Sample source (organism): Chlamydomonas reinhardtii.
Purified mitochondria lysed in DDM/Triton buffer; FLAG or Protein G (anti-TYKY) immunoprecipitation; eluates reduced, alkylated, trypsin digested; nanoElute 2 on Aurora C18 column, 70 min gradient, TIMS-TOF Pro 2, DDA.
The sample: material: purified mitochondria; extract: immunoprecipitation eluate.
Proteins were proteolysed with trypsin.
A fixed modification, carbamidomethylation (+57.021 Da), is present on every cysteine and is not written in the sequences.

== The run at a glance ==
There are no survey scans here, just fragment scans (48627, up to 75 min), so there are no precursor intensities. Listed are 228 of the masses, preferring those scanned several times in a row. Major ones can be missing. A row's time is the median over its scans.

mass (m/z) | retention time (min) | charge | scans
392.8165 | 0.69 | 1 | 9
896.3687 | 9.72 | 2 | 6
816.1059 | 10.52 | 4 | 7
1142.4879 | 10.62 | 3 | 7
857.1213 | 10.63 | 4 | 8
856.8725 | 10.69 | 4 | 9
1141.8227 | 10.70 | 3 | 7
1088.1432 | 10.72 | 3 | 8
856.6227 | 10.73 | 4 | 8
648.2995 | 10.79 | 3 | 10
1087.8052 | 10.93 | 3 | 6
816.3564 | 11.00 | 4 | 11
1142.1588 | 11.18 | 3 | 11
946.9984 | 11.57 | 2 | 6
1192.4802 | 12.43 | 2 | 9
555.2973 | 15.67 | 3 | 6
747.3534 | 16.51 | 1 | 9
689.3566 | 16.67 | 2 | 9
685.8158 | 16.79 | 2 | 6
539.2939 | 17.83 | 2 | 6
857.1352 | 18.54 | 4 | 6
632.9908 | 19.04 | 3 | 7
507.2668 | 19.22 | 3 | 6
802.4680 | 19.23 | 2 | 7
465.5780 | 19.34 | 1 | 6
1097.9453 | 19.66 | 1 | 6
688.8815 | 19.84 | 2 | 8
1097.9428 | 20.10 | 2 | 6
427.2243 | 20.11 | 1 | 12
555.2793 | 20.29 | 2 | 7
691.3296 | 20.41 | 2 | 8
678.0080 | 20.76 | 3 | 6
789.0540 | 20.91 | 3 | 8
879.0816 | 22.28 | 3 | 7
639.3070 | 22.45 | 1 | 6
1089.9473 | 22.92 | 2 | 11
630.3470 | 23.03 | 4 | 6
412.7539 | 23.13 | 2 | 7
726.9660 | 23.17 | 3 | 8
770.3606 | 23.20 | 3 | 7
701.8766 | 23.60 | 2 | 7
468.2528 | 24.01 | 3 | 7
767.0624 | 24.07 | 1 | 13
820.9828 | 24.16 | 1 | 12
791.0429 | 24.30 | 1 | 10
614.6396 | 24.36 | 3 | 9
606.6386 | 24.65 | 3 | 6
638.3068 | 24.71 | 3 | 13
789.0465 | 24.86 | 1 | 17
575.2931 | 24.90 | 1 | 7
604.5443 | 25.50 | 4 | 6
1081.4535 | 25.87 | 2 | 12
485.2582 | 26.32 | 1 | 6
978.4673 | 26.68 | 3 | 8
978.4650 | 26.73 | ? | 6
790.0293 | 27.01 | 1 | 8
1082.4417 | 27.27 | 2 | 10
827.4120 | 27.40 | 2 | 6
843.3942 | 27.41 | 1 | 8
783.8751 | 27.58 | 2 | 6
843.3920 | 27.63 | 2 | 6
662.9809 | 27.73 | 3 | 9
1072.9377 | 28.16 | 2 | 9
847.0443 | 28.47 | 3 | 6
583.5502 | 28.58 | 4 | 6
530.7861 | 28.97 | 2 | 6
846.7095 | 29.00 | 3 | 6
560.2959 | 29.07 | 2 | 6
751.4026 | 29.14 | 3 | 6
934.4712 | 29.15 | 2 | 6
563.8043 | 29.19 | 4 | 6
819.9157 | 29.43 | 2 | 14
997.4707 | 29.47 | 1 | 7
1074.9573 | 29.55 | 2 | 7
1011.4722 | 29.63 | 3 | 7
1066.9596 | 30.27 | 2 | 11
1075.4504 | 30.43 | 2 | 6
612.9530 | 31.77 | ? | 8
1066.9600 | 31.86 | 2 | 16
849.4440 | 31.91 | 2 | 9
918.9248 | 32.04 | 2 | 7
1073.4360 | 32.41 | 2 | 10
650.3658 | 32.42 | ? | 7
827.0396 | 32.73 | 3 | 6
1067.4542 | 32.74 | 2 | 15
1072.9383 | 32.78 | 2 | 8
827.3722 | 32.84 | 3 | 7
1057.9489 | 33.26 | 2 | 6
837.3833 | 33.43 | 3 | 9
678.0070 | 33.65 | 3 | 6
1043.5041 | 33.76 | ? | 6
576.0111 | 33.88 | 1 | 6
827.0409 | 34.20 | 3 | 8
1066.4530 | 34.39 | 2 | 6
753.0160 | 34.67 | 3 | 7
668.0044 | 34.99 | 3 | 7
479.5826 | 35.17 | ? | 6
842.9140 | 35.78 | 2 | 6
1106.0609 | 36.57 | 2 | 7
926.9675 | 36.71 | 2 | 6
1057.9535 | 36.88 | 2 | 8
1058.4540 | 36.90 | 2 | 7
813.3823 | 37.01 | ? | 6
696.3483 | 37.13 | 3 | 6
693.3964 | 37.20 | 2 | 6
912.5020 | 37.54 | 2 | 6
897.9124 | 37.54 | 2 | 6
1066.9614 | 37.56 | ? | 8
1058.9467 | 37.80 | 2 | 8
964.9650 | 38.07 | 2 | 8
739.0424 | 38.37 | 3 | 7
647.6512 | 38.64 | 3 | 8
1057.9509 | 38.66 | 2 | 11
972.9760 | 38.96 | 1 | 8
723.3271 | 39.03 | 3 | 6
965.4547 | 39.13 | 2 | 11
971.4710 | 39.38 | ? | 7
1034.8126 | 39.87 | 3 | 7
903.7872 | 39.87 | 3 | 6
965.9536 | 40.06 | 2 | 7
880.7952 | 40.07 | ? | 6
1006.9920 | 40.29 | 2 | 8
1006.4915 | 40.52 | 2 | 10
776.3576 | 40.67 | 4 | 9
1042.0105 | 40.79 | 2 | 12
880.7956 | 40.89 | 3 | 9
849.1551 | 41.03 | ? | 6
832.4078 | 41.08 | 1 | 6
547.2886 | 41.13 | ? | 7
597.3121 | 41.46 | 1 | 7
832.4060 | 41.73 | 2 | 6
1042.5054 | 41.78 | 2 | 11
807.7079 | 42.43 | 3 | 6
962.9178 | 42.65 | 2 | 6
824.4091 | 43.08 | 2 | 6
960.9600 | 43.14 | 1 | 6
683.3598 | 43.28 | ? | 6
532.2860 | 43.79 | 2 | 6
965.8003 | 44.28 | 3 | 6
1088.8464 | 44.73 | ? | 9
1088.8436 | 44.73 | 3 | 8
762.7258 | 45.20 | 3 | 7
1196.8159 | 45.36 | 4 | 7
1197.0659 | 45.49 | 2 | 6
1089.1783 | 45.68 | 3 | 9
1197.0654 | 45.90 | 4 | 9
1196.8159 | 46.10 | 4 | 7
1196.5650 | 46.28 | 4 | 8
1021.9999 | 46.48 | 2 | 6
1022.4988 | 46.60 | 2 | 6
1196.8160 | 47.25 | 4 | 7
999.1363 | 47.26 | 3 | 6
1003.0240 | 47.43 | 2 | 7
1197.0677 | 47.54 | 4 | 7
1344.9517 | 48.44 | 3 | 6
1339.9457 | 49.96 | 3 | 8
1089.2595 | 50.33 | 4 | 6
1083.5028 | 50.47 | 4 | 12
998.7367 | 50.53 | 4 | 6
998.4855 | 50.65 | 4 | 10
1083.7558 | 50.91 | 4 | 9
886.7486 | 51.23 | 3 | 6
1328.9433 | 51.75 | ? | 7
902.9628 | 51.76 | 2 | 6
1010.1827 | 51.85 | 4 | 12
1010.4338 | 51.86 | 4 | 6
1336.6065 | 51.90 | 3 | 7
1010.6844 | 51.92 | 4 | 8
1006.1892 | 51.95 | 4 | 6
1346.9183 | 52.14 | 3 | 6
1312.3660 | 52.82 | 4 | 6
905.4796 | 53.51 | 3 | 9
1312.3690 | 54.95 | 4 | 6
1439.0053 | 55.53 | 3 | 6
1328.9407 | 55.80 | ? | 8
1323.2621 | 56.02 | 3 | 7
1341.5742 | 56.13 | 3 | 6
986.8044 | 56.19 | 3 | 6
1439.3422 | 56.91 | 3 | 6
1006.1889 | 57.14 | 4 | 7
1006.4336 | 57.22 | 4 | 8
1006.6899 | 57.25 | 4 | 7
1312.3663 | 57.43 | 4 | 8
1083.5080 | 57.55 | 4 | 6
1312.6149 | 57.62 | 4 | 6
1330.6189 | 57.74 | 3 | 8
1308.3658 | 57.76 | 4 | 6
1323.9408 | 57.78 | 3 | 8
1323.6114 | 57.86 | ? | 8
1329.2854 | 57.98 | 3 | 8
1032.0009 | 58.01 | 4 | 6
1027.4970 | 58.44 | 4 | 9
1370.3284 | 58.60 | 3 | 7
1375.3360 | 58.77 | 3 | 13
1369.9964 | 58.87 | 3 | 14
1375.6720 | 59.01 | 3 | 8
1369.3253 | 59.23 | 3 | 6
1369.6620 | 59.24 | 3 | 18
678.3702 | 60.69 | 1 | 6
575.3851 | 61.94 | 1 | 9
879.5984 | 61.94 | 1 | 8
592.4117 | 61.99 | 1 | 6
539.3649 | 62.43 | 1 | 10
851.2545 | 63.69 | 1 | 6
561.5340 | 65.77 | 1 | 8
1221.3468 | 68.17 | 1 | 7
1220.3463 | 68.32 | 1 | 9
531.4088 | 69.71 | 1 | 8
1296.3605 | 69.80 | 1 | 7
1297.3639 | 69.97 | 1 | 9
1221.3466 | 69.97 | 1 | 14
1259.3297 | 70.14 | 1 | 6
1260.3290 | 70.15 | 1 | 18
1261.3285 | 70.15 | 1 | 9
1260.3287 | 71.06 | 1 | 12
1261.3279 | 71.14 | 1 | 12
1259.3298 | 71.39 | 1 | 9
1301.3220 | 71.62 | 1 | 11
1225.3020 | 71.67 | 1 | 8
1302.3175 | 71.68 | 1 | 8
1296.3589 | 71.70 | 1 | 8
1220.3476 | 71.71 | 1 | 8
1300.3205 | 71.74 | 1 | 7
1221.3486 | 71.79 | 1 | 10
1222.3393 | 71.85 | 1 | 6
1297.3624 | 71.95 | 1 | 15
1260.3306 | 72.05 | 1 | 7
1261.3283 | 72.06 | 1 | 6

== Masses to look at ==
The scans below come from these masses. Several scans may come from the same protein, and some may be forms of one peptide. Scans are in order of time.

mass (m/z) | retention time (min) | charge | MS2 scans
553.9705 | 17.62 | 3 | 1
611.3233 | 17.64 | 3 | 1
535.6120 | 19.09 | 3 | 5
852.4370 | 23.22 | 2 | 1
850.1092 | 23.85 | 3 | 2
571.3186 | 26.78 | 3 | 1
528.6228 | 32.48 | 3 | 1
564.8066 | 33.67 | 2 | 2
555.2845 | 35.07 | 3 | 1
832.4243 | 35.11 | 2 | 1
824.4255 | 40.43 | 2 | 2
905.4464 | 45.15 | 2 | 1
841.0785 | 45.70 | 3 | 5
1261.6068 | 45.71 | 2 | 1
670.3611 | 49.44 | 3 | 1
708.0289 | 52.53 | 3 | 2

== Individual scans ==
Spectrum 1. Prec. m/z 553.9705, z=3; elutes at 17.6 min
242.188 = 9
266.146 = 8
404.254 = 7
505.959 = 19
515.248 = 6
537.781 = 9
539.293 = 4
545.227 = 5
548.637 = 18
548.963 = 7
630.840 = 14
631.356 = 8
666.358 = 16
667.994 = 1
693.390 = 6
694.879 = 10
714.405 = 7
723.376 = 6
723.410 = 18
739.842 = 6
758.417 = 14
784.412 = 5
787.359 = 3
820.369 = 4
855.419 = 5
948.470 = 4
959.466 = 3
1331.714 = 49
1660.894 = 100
Annotation: 404.254 [y4]; 948.470 [y9]; 630.840 [y12++ +AIK]; 1331.714 [y13 +A]; 666.358 [y13++]; 758.417 [y15++ +AL]
Proposed sequence: GSALAAIKGEKDDTVGK
P(correct): 0.90

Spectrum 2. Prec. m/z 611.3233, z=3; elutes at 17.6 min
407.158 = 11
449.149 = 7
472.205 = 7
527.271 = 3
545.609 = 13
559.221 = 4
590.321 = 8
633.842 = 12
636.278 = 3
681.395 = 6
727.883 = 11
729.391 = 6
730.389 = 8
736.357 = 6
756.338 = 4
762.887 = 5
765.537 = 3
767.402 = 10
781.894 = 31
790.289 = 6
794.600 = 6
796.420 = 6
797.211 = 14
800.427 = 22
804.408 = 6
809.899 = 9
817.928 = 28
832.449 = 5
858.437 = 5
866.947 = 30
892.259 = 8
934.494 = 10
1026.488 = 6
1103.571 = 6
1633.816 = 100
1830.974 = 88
Annotation: 729.391 [y6]; 800.427 [y7 +A]; 781.894 [y13++]; 1633.816 [y14 +A]; 866.947 [y15++ +V]; 1103.571 [b10]; 633.842 [y11-H2O++]; 858.437 [y15-NH3++]; 407.158 [internal-YDQ]; 472.205 [internal-DQID]
Proposed sequence: VVAYDQIDKAPEEKAR
P(correct): 0.90

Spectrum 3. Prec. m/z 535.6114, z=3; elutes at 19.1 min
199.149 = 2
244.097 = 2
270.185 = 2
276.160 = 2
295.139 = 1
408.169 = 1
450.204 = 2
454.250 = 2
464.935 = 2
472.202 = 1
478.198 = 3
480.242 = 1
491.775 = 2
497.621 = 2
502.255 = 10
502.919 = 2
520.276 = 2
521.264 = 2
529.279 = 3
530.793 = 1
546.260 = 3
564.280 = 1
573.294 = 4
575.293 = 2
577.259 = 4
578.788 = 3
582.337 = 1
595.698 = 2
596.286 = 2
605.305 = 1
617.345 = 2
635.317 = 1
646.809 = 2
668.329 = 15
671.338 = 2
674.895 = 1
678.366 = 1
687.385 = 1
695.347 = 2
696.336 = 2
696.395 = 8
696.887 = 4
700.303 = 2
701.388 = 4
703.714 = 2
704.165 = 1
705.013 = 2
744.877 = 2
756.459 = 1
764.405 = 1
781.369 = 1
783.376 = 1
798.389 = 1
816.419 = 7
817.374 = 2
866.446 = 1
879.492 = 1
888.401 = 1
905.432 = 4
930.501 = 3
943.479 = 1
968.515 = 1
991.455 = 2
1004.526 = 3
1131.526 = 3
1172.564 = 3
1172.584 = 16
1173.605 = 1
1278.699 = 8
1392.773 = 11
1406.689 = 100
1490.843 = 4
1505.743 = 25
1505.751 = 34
Relative to scan 2, the neutral mass is about 227.14 Da lighter. Shifted by that mass, divided by the ion's charge: scan 2's y6 to 502.255 (y4 here), y7 to 573.294 (y5 here), y13++ to 668.329 (y11++ here), y14 to 1406.689 (y12 here).
Annotation: 276.160 [y2 +EK]; 502.255 [y4 +PE]; 573.294 [y5 +A]; 701.388 [y6 +K]; 816.419 [y7 +D]; 529.279 [y9++ +QI]; 1172.584 [y10 +D]; 668.329 [y11++ +Y]; 1406.689 [y12 +A]; 1505.751 [y13 +V]; 199.149 [b2 +VV]; 270.185 [b3 +A]; 798.389 [y7-H2O]; 520.276 [y9-H2O++]; 695.347 [y12-NH3++]; 744.877 [y13-NH3++]; 244.097 [internal-DQ]; 478.198 [internal-AYDQ]
Proposed sequence: VVAYDQIDKAPEEK
P(correct): 0.99

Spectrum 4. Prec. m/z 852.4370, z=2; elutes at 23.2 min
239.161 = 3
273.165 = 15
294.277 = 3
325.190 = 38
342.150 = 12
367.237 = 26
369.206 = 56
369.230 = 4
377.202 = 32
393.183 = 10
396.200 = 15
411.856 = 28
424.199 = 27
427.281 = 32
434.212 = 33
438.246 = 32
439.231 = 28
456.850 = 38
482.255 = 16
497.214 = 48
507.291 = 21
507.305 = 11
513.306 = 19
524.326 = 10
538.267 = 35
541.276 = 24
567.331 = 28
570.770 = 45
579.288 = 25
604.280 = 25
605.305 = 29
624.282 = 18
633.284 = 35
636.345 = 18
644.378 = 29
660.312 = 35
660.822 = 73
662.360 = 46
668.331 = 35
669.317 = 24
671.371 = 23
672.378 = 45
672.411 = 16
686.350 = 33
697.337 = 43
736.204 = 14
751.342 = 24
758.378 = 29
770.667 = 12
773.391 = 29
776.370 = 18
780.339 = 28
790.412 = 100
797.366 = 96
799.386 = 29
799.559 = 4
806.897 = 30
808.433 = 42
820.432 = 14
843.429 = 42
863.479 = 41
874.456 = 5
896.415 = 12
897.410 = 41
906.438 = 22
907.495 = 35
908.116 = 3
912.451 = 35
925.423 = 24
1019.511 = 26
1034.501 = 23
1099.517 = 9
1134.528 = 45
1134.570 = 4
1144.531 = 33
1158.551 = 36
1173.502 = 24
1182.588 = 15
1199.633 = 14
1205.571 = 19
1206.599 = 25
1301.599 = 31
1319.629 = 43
Annotation: 377.202 [y3 +TEK]; 668.331 [y5 +YQ]; 797.366 [y6 +E]; 1134.528 [y9 +THV]; 1205.571 [y10 +A]; 1319.629 [y11 +N]; 660.312 [y11++]; 671.371 [b7]; 808.433 [b8 +H]; 907.495 [b9 +V]; 780.339 [y6-NH3]; 1301.599 [y11-H2O]; 758.378 [y13-H2O++]; 367.237 [b4-H2O]; 482.255 [b5-NH3]; 790.412 [b8-H2O]; 396.200 [b8-NH3++]; 1019.511 [b10-NH3]; 1182.588 [b11-NH3]; 843.429 [precursor-H2O++]
Proposed sequence: GITINATHVEYQTEK
P(correct): 0.99

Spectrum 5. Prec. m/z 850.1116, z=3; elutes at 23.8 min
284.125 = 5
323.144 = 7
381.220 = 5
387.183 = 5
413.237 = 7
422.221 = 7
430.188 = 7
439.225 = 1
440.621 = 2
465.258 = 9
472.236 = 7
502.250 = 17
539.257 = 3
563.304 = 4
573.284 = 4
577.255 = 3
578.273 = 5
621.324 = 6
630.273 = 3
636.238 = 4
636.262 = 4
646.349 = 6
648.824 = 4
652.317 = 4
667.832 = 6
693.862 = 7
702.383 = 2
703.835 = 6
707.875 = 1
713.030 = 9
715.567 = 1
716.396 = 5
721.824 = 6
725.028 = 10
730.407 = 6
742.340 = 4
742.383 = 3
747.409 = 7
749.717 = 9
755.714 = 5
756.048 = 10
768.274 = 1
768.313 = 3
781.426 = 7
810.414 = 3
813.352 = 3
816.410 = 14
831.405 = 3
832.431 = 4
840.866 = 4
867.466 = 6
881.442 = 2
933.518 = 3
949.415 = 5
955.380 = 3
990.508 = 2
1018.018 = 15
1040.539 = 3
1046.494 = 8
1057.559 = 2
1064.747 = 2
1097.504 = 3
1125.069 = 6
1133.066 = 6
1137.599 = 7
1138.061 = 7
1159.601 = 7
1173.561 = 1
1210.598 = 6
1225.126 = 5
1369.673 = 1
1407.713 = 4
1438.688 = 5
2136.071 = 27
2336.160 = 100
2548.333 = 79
Annotation: 502.250 [y4]; 573.284 [y5 +A]; 465.258 [y8++ +IDK]; 1057.559 [y9 +Q]; 703.835 [y12++ +AYD]; 1018.018 [y19++]; 2136.071 [y20 +T]; 1133.066 [y21++ +E]; 755.714 [y21+++]; 2336.160 [y22 +A]; 1225.126 [y23++ +L]; 413.237 [b4]; 816.410 [b9]; 810.414 [b16++]; 387.183 [y3-H2O]; 1040.539 [y9-NH3]; 578.273 [y10-NH3++]; 563.304 [b12-NH3++]; 756.048 [y21+++ isotope]
Proposed sequence: VLAETGGSTKVVAYDQIDKAPEEK
P(correct): 0.90

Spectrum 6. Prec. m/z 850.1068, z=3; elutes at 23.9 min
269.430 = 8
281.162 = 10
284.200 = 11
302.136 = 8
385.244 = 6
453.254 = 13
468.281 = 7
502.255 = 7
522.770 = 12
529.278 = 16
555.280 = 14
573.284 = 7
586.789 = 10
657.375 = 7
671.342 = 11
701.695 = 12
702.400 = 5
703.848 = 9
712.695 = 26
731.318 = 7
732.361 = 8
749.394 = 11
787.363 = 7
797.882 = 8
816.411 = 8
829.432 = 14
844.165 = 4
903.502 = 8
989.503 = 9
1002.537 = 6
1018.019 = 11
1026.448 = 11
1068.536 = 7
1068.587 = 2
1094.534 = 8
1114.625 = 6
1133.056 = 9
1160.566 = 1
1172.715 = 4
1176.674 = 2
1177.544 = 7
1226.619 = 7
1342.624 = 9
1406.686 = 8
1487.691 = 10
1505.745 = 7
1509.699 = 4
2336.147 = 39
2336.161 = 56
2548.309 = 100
Same precursor as scan 5 and at about the same time. Recurring here: that scan's b9, y4, y5, y12++, y19++, y21++ and y22.
Annotation: 502.255 [y4]; 573.284 [y5 +A]; 529.278 [y9++]; 586.789 [y10++ +D]; 1406.686 [y12 +AY]; 703.848 [y12++]; 1505.745 [y13 +V]; 989.503 [y18++]; 1018.019 [y19++ +G]; 1068.536 [y20++ +T]; 1133.056 [y21++ +E]; 2336.161 [y22 +A]; 284.200 [b3 +VLA]; 816.411 [b9]; 555.280 [y5-H2O]; 2548.309 [precursor]; 302.136 [internal-AET]
Proposed sequence: VLAETGGSTKVVAYDQIDKAPEEK
P(correct): 0.99

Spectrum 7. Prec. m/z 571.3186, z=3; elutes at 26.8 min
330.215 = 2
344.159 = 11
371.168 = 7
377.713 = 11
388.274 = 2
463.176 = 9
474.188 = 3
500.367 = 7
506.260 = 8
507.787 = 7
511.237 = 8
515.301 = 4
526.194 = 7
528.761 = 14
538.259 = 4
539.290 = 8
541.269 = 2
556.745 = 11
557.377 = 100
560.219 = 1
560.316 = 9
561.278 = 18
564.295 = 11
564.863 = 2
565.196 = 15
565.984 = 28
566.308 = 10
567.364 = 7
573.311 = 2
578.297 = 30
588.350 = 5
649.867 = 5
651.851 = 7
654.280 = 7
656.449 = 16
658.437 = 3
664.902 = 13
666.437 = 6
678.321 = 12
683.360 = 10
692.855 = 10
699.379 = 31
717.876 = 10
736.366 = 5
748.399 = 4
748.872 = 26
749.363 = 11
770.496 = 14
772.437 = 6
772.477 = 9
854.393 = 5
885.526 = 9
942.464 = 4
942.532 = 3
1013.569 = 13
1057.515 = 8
Annotation: 557.377 [y5]; 656.449 [y6 +V]; 770.496 [y7 +N]; 885.526 [y8 +D]; 942.532 [y9 +G]; 1013.569 [y10 +A]; 699.379 [b7]; 942.464 [b10 +AGD]; 528.761 [b11++ +N]; 578.297 [b12++ +V]; 683.360 [y14-H2O++]; 371.168 [internal-GQGQ]
Proposed sequence: KSLGQGQAGDNVGLLVR
P(correct): 0.90

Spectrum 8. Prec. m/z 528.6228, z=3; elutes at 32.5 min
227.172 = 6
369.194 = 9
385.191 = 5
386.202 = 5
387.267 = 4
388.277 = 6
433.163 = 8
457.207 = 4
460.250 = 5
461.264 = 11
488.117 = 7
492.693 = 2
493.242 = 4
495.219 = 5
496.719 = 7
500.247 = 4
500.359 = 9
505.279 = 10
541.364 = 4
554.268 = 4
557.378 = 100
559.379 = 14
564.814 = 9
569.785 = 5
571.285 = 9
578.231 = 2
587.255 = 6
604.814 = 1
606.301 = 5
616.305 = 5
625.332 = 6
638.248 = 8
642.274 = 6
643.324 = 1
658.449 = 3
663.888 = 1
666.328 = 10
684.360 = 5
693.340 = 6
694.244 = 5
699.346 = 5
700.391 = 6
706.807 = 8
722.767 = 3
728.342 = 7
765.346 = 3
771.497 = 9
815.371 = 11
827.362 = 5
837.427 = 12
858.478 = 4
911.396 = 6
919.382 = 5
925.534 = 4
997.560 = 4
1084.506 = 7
Annotation: 387.267 [y3 +LVR]; 500.359 [y4 +L]; 557.378 [y5 +G]; 386.202 [b4]; 571.285 [b6 +GQ]; 699.346 [b8 +AG]; 1084.506 [b12]; 911.396 [b10-NH3]
Proposed sequence: SLGQGQAGDNVGLLVR
P(correct): 0.90

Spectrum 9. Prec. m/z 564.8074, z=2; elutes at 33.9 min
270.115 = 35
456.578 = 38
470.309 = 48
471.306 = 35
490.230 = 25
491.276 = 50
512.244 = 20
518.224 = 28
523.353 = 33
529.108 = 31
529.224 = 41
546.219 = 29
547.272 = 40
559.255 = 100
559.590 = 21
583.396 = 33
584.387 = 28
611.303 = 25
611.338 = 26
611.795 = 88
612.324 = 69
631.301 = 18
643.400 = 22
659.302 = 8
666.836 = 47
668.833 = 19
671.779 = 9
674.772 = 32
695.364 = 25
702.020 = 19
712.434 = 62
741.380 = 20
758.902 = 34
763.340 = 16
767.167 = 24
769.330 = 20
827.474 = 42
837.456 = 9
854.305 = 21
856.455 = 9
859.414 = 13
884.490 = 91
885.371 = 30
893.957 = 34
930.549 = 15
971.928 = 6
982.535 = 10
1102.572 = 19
Annotation: 470.309 [y4]; 583.396 [y5 +I]; 712.434 [y6 +E]; 827.474 [y7 +D]; 884.490 [y8 +G]; 491.276 [y9++ +P]; 546.219 [b5]; 659.302 [b6 +I]; 518.224 [a5]
Proposed sequence: FPGDEIPVVR
P(correct): 0.99

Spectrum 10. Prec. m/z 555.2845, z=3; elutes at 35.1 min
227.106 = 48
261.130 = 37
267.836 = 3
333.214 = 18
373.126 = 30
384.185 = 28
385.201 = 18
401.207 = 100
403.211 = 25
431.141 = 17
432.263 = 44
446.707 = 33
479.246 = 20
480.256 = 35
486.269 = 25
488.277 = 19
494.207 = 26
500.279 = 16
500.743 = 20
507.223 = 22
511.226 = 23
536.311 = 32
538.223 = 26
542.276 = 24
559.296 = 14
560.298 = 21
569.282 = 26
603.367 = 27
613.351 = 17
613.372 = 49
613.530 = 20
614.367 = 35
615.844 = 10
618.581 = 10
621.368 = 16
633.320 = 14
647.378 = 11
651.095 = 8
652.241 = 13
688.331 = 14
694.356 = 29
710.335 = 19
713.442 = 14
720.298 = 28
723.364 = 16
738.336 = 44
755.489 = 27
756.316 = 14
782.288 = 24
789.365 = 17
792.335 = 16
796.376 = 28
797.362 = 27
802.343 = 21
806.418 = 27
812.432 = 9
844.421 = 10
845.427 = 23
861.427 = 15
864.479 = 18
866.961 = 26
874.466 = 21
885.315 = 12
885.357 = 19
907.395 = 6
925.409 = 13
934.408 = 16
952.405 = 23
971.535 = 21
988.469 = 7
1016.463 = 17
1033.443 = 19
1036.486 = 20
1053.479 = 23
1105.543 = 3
Annotation: 401.207 [y3 +PER]; 500.279 [y4 +V]; 613.372 [y5 +L]; 1105.543 [y9]; 261.130 [b2 +LM(ox)]; 559.296 [b5 +QAV]; 952.405 [b8 +DDY]; 384.185 [y3-NH3]; 934.408 [b8-H2O]
Proposed sequence: LM(ox)QAVDDYVLVPER
P(correct): 0.90

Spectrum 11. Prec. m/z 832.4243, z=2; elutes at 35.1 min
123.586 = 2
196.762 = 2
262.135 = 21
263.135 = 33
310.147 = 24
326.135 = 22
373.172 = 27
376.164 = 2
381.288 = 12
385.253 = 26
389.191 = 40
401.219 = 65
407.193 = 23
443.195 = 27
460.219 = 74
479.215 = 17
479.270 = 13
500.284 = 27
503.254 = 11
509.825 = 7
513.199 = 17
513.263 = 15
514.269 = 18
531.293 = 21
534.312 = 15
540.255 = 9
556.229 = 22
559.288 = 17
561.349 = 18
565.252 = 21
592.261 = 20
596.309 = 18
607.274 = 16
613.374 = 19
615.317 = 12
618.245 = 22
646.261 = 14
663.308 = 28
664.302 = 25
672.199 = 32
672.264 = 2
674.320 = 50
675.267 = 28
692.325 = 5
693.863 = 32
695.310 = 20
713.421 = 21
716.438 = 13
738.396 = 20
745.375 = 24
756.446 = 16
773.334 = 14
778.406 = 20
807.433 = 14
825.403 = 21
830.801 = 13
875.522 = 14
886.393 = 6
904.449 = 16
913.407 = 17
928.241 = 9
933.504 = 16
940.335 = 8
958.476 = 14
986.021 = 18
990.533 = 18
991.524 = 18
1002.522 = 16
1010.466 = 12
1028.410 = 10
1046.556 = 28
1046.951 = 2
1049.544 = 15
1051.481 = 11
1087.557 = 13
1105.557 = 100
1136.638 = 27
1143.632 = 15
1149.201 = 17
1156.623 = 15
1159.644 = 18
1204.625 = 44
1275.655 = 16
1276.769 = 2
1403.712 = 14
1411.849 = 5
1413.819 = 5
Same neutral mass as scan 10, at another charge and at about the same time. Recurring here: scan 10's b5, y4, y5 and y9.
Annotation: 401.219 [y3 +PER]; 500.284 [y4 +V]; 613.374 [y5 +L]; 990.533 [y8 +DYV]; 1105.557 [y9 +D]; 1204.625 [y10 +V]; 1275.655 [y11 +A]; 1403.712 [y12 +Q]; 389.191 [b3 +LM(ox)Q]; 460.219 [b4 +A]; 559.288 [b5 +V]; 674.320 [b6 +D]; 1051.481 [b9 +DYV]; 1087.557 [y9-H2O]; 443.195 [b4-NH3]
Proposed sequence: LM(ox)QAVDDYVLVPER
P(correct): 0.99

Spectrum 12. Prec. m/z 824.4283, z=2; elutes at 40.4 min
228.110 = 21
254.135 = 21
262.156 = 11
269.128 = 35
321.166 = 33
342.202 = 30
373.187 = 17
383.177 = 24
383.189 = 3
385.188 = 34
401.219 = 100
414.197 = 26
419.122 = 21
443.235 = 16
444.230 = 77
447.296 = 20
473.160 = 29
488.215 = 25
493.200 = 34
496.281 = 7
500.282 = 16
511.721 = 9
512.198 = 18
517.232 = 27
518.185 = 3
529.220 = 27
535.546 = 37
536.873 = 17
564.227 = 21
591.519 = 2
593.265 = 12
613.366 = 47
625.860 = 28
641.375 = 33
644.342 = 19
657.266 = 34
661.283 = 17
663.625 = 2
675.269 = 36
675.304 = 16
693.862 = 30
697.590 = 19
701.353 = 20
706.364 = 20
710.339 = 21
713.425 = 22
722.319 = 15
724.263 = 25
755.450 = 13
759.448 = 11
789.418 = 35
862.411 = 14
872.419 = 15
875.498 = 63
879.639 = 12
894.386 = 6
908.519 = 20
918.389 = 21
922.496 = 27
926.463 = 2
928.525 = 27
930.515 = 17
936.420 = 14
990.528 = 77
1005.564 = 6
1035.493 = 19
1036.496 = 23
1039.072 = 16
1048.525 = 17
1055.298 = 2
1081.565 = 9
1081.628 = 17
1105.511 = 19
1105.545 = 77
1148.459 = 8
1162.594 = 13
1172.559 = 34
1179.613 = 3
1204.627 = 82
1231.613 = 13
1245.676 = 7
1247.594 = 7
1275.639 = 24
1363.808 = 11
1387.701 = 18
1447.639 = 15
Compared with scan 10, this peptide measures about 15.99 Da lighter. Shared peaks include scan 10's y4, y5 and y9. Shifted by that mass: scan 10's b8 to 936.420.
Annotation: 401.219 [y3 +PER]; 500.282 [y4 +V]; 613.366 [y5 +L]; 875.498 [y7 +YV]; 990.528 [y8 +D]; 1105.545 [y9 +D]; 1204.627 [y10 +V]; 1275.639 [y11 +A]; 373.187 [b3 +LMQ]; 444.230 [b4 +A]; 936.420 [b8]; 1035.493 [b9 +V]; 693.862 [y12-NH3++]; 918.389 [b8-H2O]; 414.197 [internal-QAVD]; 1036.496 [b9 isotope]
Proposed sequence: LMQAVDDYVLVPER
P(correct): 0.99

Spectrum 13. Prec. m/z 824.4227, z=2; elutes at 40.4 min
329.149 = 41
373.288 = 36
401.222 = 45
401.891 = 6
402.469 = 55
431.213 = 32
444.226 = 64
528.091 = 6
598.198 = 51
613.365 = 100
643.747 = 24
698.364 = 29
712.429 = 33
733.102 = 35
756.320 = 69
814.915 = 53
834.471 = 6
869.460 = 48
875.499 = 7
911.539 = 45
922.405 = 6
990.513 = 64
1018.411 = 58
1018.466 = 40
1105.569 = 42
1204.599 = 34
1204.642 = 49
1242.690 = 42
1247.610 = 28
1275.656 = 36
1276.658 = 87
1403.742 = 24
Same precursor as scan 12 and at about the same time. Recurring here: scan 12's b4, y3, y5, y7, y8, y9, y10 and y11.
Annotation: 401.222 [y3 +PER]; 613.365 [y5 +LV]; 712.429 [y6 +V]; 875.499 [y7 +Y]; 990.513 [y8 +D]; 1105.569 [y9 +D]; 1204.642 [y10 +V]; 1275.656 [y11 +A]; 1403.742 [y12 +Q]; 444.226 [b4]; 1247.610 [b11]; 756.320 [b7-NH3]; 1018.466 [b9-NH3]
Proposed sequence: LMQAVDDYVLVPER
P(correct): 0.99

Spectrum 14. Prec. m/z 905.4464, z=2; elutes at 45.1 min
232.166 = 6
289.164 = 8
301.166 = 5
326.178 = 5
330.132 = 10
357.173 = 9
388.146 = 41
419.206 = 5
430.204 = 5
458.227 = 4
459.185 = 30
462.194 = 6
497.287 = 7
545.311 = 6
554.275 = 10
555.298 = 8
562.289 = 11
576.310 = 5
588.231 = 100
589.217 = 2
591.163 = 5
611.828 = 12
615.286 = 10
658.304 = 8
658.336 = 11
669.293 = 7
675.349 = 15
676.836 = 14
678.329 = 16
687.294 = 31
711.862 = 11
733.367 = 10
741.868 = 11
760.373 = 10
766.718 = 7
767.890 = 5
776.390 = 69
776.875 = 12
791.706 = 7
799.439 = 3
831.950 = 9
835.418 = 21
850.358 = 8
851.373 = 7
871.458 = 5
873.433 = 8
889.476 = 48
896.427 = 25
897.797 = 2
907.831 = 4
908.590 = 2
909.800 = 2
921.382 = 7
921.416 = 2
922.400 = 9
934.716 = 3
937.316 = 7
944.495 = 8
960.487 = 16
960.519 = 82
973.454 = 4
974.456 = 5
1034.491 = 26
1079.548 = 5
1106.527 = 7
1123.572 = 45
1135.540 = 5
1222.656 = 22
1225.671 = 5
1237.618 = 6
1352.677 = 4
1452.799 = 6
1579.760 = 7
Annotation: 289.164 [y3 +GGR]; 675.349 [y6 +KEE]; 776.390 [y7 +T]; 889.476 [y8 +L]; 960.519 [y9 +A]; 1123.572 [y10 +Y]; 562.289 [y10++]; 1222.656 [y11 +V]; 611.828 [y11++]; 711.862 [y13++ +AE]; 388.146 [b3 +(pyro)-QFE]; 459.185 [b4 +A]; 588.231 [b5 +E]; 687.294 [b6 +V]; 850.358 [b7 +Y]; 921.382 [b8 +A]; 1034.491 [b9 +L]; 1135.540 [b10 +T]; 658.304 [y6-NH3]; 871.458 [y8-H2O]; 1106.527 [y10-NH3]; 669.293 [b6-H2O]; 896.427 [precursor-H2O++]; 330.132 [internal-EAE]
Proposed sequence: (pyro)-QFEAEVYALTKEEGGR
P(correct): 0.90

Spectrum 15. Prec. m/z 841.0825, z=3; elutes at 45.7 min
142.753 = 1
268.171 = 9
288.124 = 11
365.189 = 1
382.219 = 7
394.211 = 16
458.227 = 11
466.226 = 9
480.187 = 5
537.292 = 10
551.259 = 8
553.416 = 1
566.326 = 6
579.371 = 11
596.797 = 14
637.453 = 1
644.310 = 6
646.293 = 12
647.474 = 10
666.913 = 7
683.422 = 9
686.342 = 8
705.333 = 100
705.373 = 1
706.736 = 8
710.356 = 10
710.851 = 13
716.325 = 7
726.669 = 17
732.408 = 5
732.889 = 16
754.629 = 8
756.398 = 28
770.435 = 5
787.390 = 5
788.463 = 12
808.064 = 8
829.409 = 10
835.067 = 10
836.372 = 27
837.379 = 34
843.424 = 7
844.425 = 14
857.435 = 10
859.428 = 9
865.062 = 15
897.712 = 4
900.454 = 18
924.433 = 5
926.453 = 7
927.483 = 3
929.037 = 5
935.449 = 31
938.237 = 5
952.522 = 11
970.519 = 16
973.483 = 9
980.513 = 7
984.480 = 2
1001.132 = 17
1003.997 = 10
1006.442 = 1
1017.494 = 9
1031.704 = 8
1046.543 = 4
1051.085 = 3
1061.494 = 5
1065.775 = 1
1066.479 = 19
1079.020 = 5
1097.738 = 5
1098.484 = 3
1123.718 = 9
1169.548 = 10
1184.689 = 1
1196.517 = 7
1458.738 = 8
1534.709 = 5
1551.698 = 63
Annotation: 551.259 [y4]; 705.333 [y6 +PG]; 836.372 [y7 +M]; 935.449 [y8 +V]; 1066.479 [y9 +M]; 1551.698 [y14]; 1003.997 [y18++]; 288.124 [b3 +TAD]; 458.227 [b5 +VA]; 756.398 [b8 +GQI]; 857.435 [b9 +T]; 970.519 [b10 +L]; 952.522 [b10-H2O]; 835.067 [precursor-H2O+++]
Proposed sequence: TADVAGQITLPEGTTMVMPGDNFR
P(correct): 0.90

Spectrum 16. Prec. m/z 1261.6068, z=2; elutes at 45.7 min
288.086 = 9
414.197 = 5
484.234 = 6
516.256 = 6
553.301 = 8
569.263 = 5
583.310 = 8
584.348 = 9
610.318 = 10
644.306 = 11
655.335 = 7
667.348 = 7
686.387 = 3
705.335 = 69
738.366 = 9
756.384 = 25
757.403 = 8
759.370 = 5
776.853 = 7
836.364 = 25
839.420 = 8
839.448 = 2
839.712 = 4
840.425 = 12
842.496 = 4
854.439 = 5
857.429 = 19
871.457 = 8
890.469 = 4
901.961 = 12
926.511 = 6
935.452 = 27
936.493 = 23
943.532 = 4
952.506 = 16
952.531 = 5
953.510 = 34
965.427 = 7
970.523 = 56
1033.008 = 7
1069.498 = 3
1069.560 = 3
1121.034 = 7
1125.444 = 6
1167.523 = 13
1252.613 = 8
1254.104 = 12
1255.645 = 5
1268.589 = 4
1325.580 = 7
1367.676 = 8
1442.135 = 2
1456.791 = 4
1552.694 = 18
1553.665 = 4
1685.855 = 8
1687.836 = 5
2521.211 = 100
Annotation: 705.335 [y6]; 836.364 [y7 +M]; 935.452 [y8 +V]; 1167.523 [y10 +TM]; 1268.589 [y11 +T]; 1325.580 [y12 +G]; 756.384 [b8]; 857.429 [b9 +T]; 970.523 [b10 +L]; 1685.855 [b17]; 738.366 [b8-H2O]; 839.420 [b9-H2O]; 840.425 [b9-NH3]; 952.506 [b10-H2O]; 953.510 [b10-NH3]; 1252.613 [precursor-NH3++]; 2521.211 [precursor]
Proposed sequence: TADVAGQITLPEGTTMVMPGDNFR at M+1
P(correct): 0.90

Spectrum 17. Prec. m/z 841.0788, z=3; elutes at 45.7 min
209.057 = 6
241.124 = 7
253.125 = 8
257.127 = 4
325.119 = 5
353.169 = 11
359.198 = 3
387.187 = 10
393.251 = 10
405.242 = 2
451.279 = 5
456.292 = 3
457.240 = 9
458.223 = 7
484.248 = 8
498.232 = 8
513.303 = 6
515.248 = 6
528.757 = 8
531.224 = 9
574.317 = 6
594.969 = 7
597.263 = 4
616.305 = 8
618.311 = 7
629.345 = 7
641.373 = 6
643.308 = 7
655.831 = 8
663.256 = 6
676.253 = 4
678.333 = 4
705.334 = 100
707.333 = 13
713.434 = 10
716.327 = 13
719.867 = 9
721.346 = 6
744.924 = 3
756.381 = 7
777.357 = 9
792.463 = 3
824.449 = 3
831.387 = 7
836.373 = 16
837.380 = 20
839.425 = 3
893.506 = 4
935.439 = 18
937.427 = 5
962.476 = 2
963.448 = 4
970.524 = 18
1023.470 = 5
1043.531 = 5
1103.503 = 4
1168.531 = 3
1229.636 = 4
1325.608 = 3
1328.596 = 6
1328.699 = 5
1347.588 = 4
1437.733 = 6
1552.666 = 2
The same precursor as scan 15 and at about the same time. Recurring here: scan 15's b5, b8, b10, y6, y7 and y8.
Annotation: 705.334 [y6]; 353.169 [y6++]; 836.373 [y7 +M]; 935.439 [y8 +V]; 1325.608 [y12]; 387.187 [b4]; 458.223 [b5 +A]; 515.248 [b6 +G]; 643.308 [b7 +Q]; 756.381 [b8 +I]; 970.524 [b10 +TL]; 839.425 [b9-H2O]; 1437.733 [b15-H2O]; 257.127 [internal-AGQ]; 531.224 [internal-PGDNF]
Proposed sequence: TADVAGQITLPEGTTMVMPGDNFR
P(correct): 0.90

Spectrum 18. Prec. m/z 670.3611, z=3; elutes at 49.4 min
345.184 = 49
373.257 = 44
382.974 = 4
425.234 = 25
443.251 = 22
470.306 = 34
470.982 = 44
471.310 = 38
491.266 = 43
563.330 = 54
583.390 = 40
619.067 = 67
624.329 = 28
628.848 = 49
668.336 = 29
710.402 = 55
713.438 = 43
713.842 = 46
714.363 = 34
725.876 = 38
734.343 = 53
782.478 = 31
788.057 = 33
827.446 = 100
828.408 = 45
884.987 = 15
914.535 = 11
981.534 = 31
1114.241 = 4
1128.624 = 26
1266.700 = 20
Relative to scan 9, the neutral mass is about 880.46 Da heavier. Shared peaks include scan 9's y4, y5 and y9++.
Annotation: 373.257 [y3 +VVR]; 470.306 [y4 +P]; 583.390 [y5 +I]; 827.446 [y7 +DE]; 981.534 [y9 +PG]; 491.266 [y9++]; 1128.624 [y10 +F]; 628.848 [y11++ +K]; 443.251 [b4]; 713.842 [b12++]; 425.234 [b4-H2O]
Proposed sequence: ELLSFYKFPGDEIPVVR
P(correct): 0.99

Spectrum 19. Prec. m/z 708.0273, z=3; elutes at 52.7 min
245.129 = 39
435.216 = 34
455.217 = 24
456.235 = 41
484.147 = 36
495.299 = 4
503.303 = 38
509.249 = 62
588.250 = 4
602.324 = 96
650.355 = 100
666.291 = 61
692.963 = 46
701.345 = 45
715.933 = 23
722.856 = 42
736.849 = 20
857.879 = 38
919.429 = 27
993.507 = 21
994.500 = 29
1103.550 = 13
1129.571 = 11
Annotation: 503.303 [y5]; 650.355 [y6 +F]; 993.507 [y9 +EDV]; 602.324 [y11++ +PI]; 919.429 [b8]; 1129.571 [b10 +PI]; 736.849 [b13++ +EDV]; 722.856 [y13-H2O++]; 245.129 [internal-PF]; 455.217 [internal-PIED]
Proposed sequence: ATDKPFQMPIEDVFSIAGR
P(correct): 0.60

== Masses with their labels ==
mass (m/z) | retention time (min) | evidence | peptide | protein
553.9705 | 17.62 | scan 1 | GSALAAIKGEKDDTVGK | Elongation factor Tu (A0A2K3DML6)
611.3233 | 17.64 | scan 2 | VVAYDQIDKAPEEKAR | Elongation factor Tu (A0A2K3DML6)
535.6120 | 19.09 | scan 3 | VVAYDQIDKAPEEK | Elongation factor Tu (A0A2K3DML6)
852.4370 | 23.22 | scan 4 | GITINATHVEYQTEK | Elongation factor Tu (A0A2K3DML6)
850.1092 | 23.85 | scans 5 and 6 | VLAETGGSTKVVAYDQIDKAPEEK | Elongation factor Tu (A0A2K3DML6)
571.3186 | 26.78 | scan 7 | KSLGQGQAGDNVGLLVR | Elongation factor Tu (A0A2K3DML6)
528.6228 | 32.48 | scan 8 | SLGQGQAGDNVGLLVR | Elongation factor Tu (A0A2K3DML6)
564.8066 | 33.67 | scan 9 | FPGDEIPVVR | Elongation factor Tu (A0A2K3DML6)
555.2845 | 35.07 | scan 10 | LM(ox)QAVDDYVLVPER | Elongation factor Tu (A0A2K3DML6)
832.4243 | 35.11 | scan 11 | LM(ox)QAVDDYVLVPER | Elongation factor Tu (A0A2K3DML6)
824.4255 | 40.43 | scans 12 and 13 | LMQAVDDYVLVPER | Elongation factor Tu (A0A2K3DML6)
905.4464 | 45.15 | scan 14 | (pyro)-QFEAEVYALTKEEGGR | Elongation factor Tu (A0A2K3DML6)
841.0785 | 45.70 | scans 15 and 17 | TADVAGQITLPEGTTMVMPGDNFR | Elongation factor Tu (A0A2K3DML6)
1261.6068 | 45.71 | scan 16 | TADVAGQITLPEGTTMVMPGDNFR at M+1 | Elongation factor Tu (A0A2K3DML6)
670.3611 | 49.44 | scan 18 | ELLSFYKFPGDEIPVVR | Elongation factor Tu (A0A2K3DML6)
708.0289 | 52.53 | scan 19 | ATDKPFQMPIEDVFSIAGR (uncertain) | Elongation factor Tu (A0A2K3DML6), if the peptide is right

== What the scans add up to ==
- Scans 1, 2, 3, 4, 5, 6, 7, 8, 9, 10, 11, 12, 13, 14, 15, 16, 17 and 18: 12 peptides of Elongation factor Tu (CHLRE_06g259150v5, A0A2K3DML6). These scans cover residues 82-122, 204-237, 243-256, 315-331, 355-370 and 386-409 of its 445 residues. Scan 19 may belong here too.